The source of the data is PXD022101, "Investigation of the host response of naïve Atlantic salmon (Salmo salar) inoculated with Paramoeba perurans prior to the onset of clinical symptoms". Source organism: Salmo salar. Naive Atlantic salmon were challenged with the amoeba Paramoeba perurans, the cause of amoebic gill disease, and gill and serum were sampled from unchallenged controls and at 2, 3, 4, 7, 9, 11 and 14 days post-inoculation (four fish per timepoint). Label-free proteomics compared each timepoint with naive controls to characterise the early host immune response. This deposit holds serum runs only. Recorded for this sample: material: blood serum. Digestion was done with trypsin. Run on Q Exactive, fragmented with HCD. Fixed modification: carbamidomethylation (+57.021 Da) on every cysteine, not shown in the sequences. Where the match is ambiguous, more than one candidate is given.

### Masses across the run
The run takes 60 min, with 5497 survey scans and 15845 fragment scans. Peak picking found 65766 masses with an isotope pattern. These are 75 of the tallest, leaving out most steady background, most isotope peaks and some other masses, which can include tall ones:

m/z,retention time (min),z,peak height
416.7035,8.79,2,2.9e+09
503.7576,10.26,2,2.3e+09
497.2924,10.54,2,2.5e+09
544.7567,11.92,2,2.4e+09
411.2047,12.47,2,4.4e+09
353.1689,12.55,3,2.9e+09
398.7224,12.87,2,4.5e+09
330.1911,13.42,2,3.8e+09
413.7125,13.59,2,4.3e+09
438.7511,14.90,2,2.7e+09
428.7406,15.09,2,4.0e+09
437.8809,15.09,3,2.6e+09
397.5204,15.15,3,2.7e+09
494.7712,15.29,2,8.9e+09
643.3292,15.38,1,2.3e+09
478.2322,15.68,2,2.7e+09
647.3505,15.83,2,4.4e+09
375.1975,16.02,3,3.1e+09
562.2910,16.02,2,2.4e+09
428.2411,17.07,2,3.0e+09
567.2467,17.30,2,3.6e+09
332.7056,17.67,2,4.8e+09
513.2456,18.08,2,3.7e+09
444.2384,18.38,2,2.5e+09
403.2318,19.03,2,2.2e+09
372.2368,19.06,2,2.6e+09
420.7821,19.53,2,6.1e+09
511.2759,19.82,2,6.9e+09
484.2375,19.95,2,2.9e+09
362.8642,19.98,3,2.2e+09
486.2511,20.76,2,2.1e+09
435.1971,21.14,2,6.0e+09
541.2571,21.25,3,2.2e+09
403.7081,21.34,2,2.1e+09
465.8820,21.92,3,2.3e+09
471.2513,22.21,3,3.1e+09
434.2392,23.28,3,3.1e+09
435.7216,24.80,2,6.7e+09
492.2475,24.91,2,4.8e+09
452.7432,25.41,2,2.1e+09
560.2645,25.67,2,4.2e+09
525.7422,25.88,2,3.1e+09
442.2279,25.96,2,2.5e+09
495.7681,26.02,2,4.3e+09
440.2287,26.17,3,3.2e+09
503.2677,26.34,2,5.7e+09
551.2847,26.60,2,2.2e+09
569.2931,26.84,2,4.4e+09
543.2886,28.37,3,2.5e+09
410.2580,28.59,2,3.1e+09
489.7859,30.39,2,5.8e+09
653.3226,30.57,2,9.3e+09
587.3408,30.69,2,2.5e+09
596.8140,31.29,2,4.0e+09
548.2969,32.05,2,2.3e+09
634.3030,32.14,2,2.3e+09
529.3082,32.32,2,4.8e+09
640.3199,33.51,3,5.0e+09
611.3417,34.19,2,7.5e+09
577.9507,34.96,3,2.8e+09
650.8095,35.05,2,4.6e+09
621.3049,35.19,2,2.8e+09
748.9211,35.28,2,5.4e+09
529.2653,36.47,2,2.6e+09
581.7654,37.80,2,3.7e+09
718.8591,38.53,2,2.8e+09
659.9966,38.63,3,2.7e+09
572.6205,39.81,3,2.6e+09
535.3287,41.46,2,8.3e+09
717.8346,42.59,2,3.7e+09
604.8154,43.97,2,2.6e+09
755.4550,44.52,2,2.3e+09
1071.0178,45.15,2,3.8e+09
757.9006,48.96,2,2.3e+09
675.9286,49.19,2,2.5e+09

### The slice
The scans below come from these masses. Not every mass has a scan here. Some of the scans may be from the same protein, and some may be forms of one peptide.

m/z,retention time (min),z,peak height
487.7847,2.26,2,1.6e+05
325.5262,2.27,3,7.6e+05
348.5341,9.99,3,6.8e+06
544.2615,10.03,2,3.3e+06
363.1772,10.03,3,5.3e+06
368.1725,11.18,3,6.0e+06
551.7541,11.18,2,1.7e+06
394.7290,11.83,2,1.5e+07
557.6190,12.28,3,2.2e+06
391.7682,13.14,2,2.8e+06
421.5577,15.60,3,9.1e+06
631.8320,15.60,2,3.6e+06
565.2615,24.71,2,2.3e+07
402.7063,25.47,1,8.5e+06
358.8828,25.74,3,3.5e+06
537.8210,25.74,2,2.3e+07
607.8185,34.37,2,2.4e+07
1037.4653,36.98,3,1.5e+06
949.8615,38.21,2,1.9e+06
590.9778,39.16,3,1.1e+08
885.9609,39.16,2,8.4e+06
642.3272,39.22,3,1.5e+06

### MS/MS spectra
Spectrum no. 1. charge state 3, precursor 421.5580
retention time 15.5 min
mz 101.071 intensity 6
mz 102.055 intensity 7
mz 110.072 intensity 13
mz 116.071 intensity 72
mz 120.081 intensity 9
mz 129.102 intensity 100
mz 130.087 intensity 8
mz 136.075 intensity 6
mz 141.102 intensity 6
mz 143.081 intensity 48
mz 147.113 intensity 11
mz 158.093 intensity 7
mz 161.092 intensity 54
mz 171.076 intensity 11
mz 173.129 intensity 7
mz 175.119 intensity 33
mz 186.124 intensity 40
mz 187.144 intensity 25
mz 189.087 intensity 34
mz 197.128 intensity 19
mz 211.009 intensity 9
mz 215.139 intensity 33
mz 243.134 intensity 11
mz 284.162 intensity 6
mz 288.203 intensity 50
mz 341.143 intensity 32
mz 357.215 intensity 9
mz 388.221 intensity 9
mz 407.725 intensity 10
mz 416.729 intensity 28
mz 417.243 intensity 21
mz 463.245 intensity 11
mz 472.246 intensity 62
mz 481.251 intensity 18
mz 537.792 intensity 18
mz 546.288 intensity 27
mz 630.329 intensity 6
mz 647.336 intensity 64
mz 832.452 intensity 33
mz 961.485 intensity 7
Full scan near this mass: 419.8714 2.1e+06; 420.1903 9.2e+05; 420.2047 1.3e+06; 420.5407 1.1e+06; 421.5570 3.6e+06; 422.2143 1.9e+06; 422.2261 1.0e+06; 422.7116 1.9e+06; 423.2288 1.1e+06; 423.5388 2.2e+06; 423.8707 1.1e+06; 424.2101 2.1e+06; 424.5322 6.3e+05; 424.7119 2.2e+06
Putative peptide: STLEGKTEELR (prob. 99%)
Protein: Apolipoprotein Ea (apoea, A0A1S3M355)
Peak identities:
102.055: imm E
158.093: y1-NH3
161.092: a2
171.076: b2-H2O
175.119: y1
186.124: int GK
187.144: int TL-CO
189.087: b2
197.128: int TL-H2O
215.139: int TL
243.134: int LE
284.162: b3-H2O
288.203: y2
388.221: y6 2+
407.725: y7-H2O 2+
416.729: y7 2+
417.243: y3
472.246: y8-H2O 2+
481.251: y8 2+
537.792: y9 2+
546.288: y4
647.336: y5
832.452: y7
961.485: y8

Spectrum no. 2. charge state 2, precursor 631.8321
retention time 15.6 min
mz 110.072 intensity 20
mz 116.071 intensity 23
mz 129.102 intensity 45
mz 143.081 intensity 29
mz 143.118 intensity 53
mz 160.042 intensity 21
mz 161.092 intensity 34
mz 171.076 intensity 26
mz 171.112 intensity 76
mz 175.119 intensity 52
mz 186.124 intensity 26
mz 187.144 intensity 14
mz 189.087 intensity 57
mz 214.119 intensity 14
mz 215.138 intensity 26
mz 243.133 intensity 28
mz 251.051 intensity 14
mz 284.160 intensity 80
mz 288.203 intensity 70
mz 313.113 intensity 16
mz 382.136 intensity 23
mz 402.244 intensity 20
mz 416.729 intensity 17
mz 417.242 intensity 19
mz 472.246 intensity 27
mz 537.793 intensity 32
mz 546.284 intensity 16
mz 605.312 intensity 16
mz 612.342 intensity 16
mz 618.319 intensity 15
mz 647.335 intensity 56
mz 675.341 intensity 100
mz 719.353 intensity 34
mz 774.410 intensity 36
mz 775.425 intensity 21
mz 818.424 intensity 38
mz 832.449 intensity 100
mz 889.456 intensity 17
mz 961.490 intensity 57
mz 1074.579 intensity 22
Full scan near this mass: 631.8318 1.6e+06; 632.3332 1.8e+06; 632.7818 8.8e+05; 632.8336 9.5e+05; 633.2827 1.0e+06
The same neutral mass as scan 1, at another charge and at about the same time. Recurring here: that scan's y2, y3, y4, y5, y7, y7 2+, y8 and y9 2+.
Putative peptide: STLEGKTEELR (prob. 99%)
Protein: Apolipoprotein Ea (apoea, A0A1S3M355)
Peak identities:
161.092: a2
171.076: b2-H2O
175.119: y1
186.124: int GK
187.144: int TL-CO
189.087: b2
215.138: int TL
243.133: int LE
284.160: b3-H2O
288.203: y2
416.729: y7 2+
417.242: y3
472.246: y8-H2O 2+
537.793: y9 2+
546.284: y4
647.335: y5
775.425: y6
832.449: y7
961.490: y8
1074.579: y9
Probably co-isolated: ESNCVGTDLNR (2+), giving y3 402.244, y5 618.319, y6 675.341, y7 774.410

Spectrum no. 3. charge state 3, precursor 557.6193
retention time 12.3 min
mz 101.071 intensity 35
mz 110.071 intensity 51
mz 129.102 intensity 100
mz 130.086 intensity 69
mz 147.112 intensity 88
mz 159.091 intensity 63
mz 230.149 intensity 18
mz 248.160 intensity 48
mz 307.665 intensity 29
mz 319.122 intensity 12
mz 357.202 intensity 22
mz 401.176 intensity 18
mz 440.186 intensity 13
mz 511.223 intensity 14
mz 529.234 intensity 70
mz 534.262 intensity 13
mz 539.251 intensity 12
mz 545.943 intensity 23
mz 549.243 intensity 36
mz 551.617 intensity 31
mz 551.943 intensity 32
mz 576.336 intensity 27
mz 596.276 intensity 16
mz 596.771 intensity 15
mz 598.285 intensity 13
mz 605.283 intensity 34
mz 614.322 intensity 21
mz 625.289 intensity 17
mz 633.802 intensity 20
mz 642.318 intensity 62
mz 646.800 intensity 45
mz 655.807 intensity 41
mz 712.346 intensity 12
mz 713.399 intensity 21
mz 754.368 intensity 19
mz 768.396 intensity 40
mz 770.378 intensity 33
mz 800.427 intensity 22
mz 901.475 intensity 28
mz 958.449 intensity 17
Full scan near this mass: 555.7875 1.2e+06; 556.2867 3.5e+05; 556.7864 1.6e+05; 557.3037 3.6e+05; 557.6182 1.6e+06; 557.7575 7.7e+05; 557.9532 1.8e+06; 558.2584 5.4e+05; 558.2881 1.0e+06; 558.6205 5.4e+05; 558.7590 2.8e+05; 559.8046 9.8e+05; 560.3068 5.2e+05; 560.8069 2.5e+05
Putative peptide: ERDQLQTSHNTLTK (prob. 99%)
Protein: C-type lectin domain family 4 member M isoform X1 (LOC123741583, A0ABM3EGV6)
Peak identities:
101.071: imm Q
110.071: imm H
129.102: y1-H2O
130.086: y1-NH3
147.112: y1
230.149: y2-H2O
248.160: y2
357.202: y6 2+
401.176: b3
440.186: int TSHN
511.223: b4-H2O
529.234: b4
539.251: b9-H2O 2+
551.617: precursor-H2O 3+
551.943: precursor-NH3 3+
576.336: y5
596.276: b10-H2O 2+
596.771: b10-NH3 2+
605.283: b10 2+
614.322: a5
625.289: b5-NH3
642.318: b5
646.800: b11-H2O 2+
655.807: b11 2+
712.346: b12 2+
713.399: y6
754.368: b13-NH3 2+
770.378: b6
800.427: y7
901.475: y8
958.449: b8

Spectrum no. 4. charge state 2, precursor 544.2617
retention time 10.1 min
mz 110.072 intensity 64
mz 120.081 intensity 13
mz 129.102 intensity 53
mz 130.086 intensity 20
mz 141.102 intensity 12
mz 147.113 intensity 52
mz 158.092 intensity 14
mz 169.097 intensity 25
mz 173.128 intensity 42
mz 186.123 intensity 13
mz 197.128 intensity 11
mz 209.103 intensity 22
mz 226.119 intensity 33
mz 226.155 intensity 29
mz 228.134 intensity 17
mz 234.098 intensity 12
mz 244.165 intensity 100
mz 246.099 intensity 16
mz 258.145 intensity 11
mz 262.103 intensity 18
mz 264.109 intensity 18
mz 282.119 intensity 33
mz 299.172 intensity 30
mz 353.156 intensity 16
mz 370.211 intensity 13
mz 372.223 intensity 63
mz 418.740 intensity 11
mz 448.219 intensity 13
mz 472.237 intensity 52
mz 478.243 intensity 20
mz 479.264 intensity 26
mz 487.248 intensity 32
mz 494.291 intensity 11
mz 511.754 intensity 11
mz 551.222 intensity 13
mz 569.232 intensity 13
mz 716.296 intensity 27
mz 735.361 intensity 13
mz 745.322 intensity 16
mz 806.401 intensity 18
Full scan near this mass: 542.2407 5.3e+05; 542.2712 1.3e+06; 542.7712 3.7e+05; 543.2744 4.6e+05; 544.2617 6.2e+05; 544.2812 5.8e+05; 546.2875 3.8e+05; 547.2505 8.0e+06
Putative peptide: GSHASEFPQK (prob. 99%)
Protein: C-type lectin domain-containing protein (LOC106565579, A0A1S3LBJ3)
Peak identities:
110.072: imm H
120.081: imm F
129.102: y1-H2O
130.086: y1-NH3
147.113: y1
209.103: int HA
226.119: int PQ
258.145: y2-NH3
264.109: b3-H2O
282.119: b3
353.156: b4
372.223: y3
472.237: y8 2+
551.222: b6-H2O
569.232: b6
716.296: b7
735.361: y6
806.401: y7

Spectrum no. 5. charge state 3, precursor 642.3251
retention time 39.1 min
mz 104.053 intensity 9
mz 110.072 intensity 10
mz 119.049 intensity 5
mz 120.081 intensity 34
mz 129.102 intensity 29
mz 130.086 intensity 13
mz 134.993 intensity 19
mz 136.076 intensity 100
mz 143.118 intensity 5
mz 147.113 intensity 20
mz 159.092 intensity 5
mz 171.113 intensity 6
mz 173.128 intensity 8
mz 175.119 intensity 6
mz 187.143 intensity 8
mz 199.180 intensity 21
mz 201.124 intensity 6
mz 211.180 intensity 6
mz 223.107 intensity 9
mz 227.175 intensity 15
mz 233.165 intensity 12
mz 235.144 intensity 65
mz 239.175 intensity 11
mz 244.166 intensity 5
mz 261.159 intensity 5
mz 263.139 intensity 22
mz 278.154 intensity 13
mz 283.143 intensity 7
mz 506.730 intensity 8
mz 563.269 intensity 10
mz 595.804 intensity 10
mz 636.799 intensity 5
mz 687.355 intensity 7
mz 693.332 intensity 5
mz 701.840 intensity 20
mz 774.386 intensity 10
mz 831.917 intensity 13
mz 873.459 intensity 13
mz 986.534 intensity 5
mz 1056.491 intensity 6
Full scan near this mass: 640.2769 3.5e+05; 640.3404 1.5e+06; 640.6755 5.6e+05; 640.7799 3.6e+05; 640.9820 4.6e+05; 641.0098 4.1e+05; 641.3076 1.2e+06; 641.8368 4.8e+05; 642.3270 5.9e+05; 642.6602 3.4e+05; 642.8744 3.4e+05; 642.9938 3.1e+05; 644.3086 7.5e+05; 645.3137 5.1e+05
Putative peptide: YVFLPDHDRDYLLMK (prob. 90%)
Protein: alpha-N-acetylgalactosaminide alpha-2,6-sialyltransferase (LOC106589898, A0ABM3E4X4)
Peak identities:
104.053: imm M
110.072: imm H
120.081: imm F
129.102: y1-H2O
130.086: y1-NH3
136.076: imm Y
147.113: y1
199.180: int LL-CO
227.175: int LL
233.165: int FL-CO
235.144: a2
261.159: int FL
263.139: b2
278.154: y2
595.804: y9 2+
693.332: y11-NH3 2+
701.840: y11 2+
831.917: y13 2+

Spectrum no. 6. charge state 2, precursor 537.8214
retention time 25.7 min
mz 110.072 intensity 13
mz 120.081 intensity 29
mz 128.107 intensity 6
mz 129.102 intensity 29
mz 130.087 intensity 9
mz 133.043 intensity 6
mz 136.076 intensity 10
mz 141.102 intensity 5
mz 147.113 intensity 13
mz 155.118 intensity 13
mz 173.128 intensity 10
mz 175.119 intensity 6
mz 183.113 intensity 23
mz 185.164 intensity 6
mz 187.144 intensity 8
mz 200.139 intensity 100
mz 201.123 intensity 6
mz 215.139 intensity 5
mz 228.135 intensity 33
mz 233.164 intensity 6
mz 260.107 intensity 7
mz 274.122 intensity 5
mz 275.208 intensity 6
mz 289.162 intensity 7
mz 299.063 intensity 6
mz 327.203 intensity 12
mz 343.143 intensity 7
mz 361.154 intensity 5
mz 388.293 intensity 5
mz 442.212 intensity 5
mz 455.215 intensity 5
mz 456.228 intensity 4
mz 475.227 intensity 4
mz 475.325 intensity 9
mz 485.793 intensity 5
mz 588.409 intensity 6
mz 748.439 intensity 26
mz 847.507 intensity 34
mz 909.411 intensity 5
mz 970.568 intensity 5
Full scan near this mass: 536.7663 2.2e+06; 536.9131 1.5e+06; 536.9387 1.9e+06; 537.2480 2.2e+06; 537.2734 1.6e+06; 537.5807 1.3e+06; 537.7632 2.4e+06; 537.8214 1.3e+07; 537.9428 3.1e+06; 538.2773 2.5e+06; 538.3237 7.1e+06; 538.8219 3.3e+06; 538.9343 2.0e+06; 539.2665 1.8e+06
Putative peptide: NLVCLSLKK (prob. 99%)
Protein: Complement C1q subcomponent subunit B (C1QB, C0HBS7)
Peak identities:
129.102: y1-H2O
130.087: y1-NH3
133.043: imm C(cam)
147.113: y1
173.128: int LS-CO
183.113: int LS-H2O
200.139: a2
201.123: int LS
228.135: b2
260.107: int VC
274.122: int CL
275.208: y2
327.203: b3
343.143: int CLS-H2O
361.154: int CLS
388.293: y3
475.325: y4
588.409: y5
748.439: y6
847.507: y7

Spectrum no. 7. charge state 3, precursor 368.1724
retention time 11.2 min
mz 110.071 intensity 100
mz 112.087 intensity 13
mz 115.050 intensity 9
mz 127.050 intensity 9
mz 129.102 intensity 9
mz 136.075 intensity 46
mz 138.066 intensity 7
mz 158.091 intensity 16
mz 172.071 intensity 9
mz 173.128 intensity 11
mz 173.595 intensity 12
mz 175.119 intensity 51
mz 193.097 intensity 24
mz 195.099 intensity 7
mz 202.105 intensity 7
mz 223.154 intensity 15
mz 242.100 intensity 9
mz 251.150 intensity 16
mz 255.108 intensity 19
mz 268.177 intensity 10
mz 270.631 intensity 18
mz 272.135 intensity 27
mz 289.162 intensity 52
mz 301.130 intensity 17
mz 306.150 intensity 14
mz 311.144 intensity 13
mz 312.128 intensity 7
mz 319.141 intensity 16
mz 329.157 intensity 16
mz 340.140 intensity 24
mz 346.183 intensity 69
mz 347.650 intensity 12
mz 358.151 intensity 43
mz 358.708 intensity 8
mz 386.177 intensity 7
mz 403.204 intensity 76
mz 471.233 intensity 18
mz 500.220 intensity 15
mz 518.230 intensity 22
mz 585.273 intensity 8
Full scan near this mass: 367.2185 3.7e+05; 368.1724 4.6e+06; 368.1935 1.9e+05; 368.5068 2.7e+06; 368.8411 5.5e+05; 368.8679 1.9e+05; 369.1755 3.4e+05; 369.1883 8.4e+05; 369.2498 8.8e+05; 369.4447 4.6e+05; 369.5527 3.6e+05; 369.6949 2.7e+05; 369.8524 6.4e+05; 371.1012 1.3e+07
Putative peptide: GYHLNDGGNR (prob. 99%)
Protein: Fibulin-1 (FBLN1, B5X3N0)
Peak identities:
110.071: imm H
112.087: imm R-NH3
115.050: int GG
136.075: imm Y
158.091: y1-NH3
172.071: int GN
173.595: y3 2+
175.119: y1
193.097: a2
202.105: y4 2+
223.154: int HL-CO
251.150: int HL
272.135: y2-NH3
289.162: y2
301.130: int YH
329.157: y3-NH3
340.140: b3-H2O
346.183: y3
358.151: b3
386.177: y4-NH3
403.204: y4
471.233: b4
500.220: y5-H2O
518.230: y5
585.273: b5

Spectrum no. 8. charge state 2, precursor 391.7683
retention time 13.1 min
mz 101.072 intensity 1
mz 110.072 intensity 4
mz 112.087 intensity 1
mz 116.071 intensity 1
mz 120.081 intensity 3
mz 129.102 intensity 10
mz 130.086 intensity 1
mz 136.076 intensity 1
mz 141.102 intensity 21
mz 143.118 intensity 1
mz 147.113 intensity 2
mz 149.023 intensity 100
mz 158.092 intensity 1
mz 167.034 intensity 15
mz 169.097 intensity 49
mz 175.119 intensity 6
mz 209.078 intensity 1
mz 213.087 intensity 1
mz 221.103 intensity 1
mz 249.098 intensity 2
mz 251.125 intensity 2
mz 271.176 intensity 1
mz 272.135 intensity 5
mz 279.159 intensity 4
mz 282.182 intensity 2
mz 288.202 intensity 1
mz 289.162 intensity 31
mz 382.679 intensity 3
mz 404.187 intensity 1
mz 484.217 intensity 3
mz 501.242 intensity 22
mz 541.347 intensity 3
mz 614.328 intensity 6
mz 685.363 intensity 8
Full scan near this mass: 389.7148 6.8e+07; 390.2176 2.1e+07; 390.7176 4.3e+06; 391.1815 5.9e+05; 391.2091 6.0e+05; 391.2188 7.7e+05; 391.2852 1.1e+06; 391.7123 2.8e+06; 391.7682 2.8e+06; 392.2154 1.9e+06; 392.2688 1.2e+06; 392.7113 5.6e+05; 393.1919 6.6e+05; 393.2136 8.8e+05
Putative peptide: KLPGVIR (prob. 45%)
Protein: LOW QUALITY PROTEIN: protein turtle homolog B (LOC106581149, A0A1S3NSU2), if the peptide is right
Peak identities:
112.087: imm R-NH3
158.092: y1-NH3
175.119: y1
271.176: y5 2+
288.202: y2
541.347: y5

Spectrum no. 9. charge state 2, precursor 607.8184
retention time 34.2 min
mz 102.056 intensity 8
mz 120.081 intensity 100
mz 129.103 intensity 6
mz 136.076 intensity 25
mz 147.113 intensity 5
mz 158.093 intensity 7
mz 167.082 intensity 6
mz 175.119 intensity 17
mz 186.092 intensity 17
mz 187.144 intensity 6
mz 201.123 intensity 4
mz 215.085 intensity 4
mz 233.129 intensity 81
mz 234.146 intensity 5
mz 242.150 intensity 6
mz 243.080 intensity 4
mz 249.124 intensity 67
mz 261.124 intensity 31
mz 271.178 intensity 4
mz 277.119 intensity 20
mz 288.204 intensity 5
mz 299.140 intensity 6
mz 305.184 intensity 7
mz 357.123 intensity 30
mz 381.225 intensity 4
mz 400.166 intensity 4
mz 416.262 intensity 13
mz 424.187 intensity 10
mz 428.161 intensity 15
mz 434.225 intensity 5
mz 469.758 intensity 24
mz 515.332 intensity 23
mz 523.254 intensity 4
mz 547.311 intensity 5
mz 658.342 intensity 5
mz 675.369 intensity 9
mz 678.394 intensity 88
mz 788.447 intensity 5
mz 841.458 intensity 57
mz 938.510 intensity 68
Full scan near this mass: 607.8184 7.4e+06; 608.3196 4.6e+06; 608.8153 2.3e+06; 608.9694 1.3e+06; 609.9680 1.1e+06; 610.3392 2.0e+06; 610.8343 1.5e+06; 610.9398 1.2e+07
Putative peptide: FEPYYVQIR (prob. 90%)
Protein: Apolipoprotein Ea (apoea, A0A1S3M355)
Peak identities:
102.056: imm E
120.081: imm F
136.076: imm Y
158.093: y1-NH3
175.119: y1
233.129: int PY-CO
242.150: int QI
249.124: a2
261.124: int PY
271.178: y2-NH3
277.119: b2
288.204: y2
416.262: y3
424.187: int PYY
469.758: y7 2+
515.332: y4
523.254: int PYYV
678.394: y5
841.458: y6
938.510: y7

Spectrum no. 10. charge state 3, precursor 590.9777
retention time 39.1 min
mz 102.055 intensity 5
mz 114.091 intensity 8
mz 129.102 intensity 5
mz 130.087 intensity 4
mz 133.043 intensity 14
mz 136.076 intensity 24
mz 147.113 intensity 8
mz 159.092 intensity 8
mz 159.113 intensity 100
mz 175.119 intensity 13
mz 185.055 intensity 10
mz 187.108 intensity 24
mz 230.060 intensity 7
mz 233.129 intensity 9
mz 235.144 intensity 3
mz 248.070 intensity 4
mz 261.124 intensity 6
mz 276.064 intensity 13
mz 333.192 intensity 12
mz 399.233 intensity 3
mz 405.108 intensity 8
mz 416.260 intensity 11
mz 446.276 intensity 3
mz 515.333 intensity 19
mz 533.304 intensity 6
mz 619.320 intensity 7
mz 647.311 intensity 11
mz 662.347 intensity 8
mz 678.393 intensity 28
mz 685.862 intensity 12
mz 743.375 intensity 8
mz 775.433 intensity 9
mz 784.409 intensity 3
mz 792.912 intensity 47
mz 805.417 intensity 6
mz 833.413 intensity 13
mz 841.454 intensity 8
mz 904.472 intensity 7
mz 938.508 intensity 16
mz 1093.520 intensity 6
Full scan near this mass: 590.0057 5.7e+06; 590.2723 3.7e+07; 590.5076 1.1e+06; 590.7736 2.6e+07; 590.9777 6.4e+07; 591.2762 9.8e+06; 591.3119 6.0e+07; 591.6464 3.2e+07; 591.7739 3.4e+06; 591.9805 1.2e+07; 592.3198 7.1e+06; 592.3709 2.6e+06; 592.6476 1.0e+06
Against scan 9, this peptide measures about 556.29 Da heavier. The peaks in common include that scan's y1, y3, y4, y5, y6 and y7. Shifted by that mass: that scan's b2 to 833.413 (b7 here).
Putative peptide: SVVDRFEPYYVQIR (prob. 99%)
Protein: Apolipoprotein Ea (apoea, A0A1S3M355)
Peak identities:
102.055: imm E
136.076: imm Y
159.113: a2
175.119: y1
187.108: b2
233.129: int PY-CO
261.124: int PY
399.233: y3-NH3
416.260: y3
515.333: y4
678.393: y5
685.862: y10 2+
743.375: y11 2+
792.912: y12 2+
805.417: a7
833.413: b7
841.454: y6
938.508: y7
1093.520: b9
Probably co-isolated: CDELESLWK (2+), giving y1 147.113, b2 276.064, y2 333.192, b3 405.108, y3 446.276, y4 533.304, y5 662.347, y6 775.433, y7 904.472

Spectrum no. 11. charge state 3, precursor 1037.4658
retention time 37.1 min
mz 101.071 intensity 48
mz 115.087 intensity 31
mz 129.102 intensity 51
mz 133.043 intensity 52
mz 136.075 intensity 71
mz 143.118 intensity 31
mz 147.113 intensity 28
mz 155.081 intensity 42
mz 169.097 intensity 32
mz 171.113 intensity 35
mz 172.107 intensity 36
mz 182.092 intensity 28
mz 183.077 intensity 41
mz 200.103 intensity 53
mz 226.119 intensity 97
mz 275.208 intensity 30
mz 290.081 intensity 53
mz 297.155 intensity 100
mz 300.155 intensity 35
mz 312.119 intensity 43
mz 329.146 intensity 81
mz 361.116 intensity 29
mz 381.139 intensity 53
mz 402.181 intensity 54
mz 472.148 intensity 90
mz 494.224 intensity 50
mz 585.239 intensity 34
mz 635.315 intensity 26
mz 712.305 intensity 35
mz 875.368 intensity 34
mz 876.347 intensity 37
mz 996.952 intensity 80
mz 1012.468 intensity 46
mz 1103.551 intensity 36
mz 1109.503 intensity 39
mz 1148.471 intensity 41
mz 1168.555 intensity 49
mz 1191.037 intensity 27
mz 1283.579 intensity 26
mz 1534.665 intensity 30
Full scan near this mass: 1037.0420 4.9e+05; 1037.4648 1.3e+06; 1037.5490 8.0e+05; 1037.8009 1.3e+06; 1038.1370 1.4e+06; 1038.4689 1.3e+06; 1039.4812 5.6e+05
Putative peptide: QAECLQYPQPAQYSYDGVTEFCAEKK (prob. 90%)
Protein: Saxitoxin and tetrodotoxin-binding protein 2 (LOC106604696, A0A1S3RTD1)
Peak identities:
101.071: a1
129.102: y1-H2O
133.043: imm C(cam)
136.075: imm Y
147.113: y1
169.097: int PA
172.107: a2
182.092: b2-H2O
183.077: b2-NH3
200.103: b2
226.119: int PQ
275.208: y2
290.081: int EC
297.155: int QPA
312.119: b3-NH3
329.146: b3
361.116: int AEC
402.181: int CLQ
472.148: b4-NH3
585.239: b5-NH3
635.315: y5
712.305: b6-H2O
875.368: b7-H2O
876.347: b7-NH3
996.952: y17 2+
1012.468: y8
1109.503: y19 2+
1168.555: y10
1191.037: y20 2+
1283.579: y11

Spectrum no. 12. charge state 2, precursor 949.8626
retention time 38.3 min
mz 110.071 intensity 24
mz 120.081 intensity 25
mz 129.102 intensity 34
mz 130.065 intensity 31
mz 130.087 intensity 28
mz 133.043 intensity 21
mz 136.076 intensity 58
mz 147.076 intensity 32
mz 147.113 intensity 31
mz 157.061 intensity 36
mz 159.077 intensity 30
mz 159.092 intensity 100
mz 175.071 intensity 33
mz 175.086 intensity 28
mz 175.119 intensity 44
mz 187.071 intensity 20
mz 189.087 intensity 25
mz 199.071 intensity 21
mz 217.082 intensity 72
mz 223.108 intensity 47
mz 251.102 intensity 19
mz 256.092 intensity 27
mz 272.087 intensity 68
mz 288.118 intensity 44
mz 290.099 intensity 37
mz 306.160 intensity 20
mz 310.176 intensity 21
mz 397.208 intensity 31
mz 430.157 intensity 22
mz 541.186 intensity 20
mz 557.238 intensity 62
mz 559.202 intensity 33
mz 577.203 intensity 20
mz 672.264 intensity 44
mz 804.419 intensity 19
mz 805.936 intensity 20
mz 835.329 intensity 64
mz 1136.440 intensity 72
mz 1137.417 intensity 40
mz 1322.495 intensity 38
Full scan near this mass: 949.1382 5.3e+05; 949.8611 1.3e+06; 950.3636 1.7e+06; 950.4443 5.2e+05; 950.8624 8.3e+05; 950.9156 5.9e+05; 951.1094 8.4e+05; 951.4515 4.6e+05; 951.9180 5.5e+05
Putative peptide: SSDTGEWWDYDCSYK (prob. 99%)
Protein: C-type lectin domain family 4 member M isoform X1 (LOC123741583, A0ABM3EGV6)
Peak identities:
129.102: y1-H2O
130.087: y1-NH3
133.043: imm C(cam)
136.076: imm Y
147.076: a2
147.113: y1
157.061: b2-H2O
159.077: int TG
159.092: imm W
175.071: b2
187.071: int GE
189.087: int DT-CO
199.071: int DT-H2O
217.082: int DT
223.108: int SY-CO
251.102: int SY
272.087: b3-H2O
288.118: int TGE
290.099: b3
310.176: y2
397.208: y3
430.157: b5-H2O
557.238: y4
559.202: b6-H2O
672.264: y5
835.329: y6
1136.440: y8

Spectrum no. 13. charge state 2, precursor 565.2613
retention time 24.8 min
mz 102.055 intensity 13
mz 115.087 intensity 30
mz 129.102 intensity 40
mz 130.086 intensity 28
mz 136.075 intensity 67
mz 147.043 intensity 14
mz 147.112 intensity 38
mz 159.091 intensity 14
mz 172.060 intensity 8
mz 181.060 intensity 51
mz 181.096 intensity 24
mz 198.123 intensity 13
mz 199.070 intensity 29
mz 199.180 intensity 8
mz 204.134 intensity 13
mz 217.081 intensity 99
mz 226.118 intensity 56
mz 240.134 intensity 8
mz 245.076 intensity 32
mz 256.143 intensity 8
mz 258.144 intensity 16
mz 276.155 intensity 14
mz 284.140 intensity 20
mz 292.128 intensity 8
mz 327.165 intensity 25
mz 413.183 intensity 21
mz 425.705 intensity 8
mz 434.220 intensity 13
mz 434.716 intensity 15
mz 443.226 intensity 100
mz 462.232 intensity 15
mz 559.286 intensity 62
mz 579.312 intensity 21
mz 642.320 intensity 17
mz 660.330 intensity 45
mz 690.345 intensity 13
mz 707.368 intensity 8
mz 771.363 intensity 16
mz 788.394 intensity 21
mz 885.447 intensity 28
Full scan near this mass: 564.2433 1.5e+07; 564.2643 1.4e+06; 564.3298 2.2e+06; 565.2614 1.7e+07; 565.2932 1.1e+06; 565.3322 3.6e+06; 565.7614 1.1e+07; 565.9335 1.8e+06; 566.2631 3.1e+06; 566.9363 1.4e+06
Putative peptide: DEPQTPWEK (prob. 99%)
Protein: Apolipoprotein Ea (apoea, A0A1S3M355)
Peak identities:
102.055: imm E
129.102: y1-H2O
130.086: y1-NH3
147.112: y1
159.091: imm W
198.123: int PQ-CO
217.081: a2
226.118: int PQ
245.076: b2
256.143: int PW-CO
258.144: y2-H2O
276.155: y2
284.140: int PW
327.165: int PQT
413.183: int PWE
434.220: y7-H2O 2+
434.716: y7-NH3 2+
443.226: y7 2+
462.232: y3
559.286: y4
642.320: y5-H2O
660.330: y5
771.363: y6-NH3
788.394: y6
885.447: y7

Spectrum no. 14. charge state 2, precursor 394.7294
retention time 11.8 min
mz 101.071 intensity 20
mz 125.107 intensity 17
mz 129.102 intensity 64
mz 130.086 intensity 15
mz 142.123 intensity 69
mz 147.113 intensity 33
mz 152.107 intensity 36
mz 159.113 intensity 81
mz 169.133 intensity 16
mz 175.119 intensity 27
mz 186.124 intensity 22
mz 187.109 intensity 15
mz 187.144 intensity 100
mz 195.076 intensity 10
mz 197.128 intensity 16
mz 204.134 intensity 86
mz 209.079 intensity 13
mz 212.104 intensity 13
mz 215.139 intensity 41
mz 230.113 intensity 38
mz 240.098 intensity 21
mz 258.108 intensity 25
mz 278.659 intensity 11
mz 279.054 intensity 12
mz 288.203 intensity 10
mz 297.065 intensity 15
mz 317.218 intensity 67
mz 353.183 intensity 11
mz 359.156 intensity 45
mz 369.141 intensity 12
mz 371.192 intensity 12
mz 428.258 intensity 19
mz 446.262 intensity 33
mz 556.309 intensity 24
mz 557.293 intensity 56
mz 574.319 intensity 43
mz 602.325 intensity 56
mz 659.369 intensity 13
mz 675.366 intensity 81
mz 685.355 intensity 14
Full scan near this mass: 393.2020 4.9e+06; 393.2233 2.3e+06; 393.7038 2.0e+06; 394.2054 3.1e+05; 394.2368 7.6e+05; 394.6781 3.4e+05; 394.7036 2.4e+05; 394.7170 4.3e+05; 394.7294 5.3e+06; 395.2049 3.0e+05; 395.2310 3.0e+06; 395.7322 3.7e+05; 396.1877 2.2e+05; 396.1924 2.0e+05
Putative peptide: LTQEIGK (prob. 99%)
Protein: Olfactomedin-4 (si:ch211-194m7.8, A0A1S3KM81)
Peak identities:
101.071: imm Q
129.102: y1-H2O
130.086: y1-NH3
147.113: y1
186.124: y2-H2O
187.109: y2-NH3
187.144: a2
197.128: b2-H2O
204.134: y2
212.104: int TQ-H2O
215.139: b2
230.113: int TQ
240.098: int QE-H2O
258.108: int QE
278.659: y5-H2O 2+
317.218: y3
353.183: int QEI-H2O
359.156: int TQE
371.192: int QEI
446.262: y4
556.309: y5-H2O
557.293: y5-NH3
574.319: y5
675.366: y6

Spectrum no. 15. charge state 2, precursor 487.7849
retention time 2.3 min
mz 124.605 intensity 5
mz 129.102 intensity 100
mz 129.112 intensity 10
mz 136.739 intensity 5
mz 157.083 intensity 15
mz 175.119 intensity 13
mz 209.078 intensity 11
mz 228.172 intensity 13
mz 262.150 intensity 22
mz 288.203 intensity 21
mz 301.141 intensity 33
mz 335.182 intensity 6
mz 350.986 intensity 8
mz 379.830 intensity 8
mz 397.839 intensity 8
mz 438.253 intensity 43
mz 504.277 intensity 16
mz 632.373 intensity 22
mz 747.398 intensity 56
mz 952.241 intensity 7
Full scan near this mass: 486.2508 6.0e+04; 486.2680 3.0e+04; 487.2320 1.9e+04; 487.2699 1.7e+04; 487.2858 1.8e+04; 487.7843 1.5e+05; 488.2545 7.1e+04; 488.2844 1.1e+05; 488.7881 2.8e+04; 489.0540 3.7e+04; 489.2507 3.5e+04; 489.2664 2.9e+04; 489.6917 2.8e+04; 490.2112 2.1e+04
Putative peptide: VKDKLESR (prob. 99%)
Protein: Apolipoprotein Ea (apoea, A0A1S3M355)
Peak identities:
175.119: y1
228.172: b2
262.150: y2
438.253: y7 2+
504.277: y4
632.373: y5
747.398: y6

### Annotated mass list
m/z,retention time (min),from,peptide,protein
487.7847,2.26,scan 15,VKDKLESR,apoea
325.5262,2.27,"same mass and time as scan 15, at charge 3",VKDKLESR,apoea
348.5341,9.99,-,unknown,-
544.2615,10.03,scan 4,GSHASEFPQK,C-type lectin domain-containing protein (A0A1S3LBJ3)
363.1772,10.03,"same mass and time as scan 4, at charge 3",GSHASEFPQK,C-type lectin domain-containing protein (A0A1S3LBJ3)
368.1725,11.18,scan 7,GYHLNDGGNR,FBLN1
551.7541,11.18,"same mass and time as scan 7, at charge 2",GYHLNDGGNR,FBLN1
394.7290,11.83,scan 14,LTQEIGK,si:ch211-194m7.8
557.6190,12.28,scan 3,ERDQLQTSHNTLTK,C-type lectin domain family 4 member M isoform X1 (A0ABM3EGV6)
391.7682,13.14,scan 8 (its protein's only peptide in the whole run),KLPGVIR (only a guess),"LOW QUALITY PROTEIN: protein turtle homolog B (A0A1S3NSU2), if the peptide is right (rests on one peptide)"
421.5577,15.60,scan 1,STLEGKTEELR,apoea
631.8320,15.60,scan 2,STLEGKTEELR,apoea
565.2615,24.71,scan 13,DEPQTPWEK,apoea
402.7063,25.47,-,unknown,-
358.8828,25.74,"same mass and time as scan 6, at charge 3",NLVCLSLKK,C1QB
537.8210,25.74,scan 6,NLVCLSLKK,C1QB
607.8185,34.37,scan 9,FEPYYVQIR,apoea
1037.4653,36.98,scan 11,QAECLQYPQPAQYSYDGVTEFCAEKK,Saxitoxin and tetrodotoxin-binding protein 2 (A0A1S3RTD1)
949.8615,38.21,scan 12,SSDTGEWWDYDCSYK,C-type lectin domain family 4 member M isoform X1 (A0ABM3EGV6)
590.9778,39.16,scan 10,SVVDRFEPYYVQIR,apoea
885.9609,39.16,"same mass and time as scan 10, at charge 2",SVVDRFEPYYVQIR,apoea
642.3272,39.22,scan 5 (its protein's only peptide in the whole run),YVFLPDHDRDYLLMK,"alpha-N-acetylgalactosaminide alpha-2,6-sialyltransferase (A0ABM3E4X4) (rests on one peptide)"

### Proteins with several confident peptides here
- Scans 1, 2, 9, 10, 13 and 15: 5 peptides of Apolipoprotein Ea (apoea, A0A1S3M355). These scans cover residues 25-33, 181-194, 215-222 and 239-249 of its 270 residues.
- Scans 3 and 12: 2 peptides of C-type lectin domain family 4 member M isoform X1 (LOC123741583, A0ABM3EGV6). These scans cover residues 195-208 and 402-416 of its 423 residues.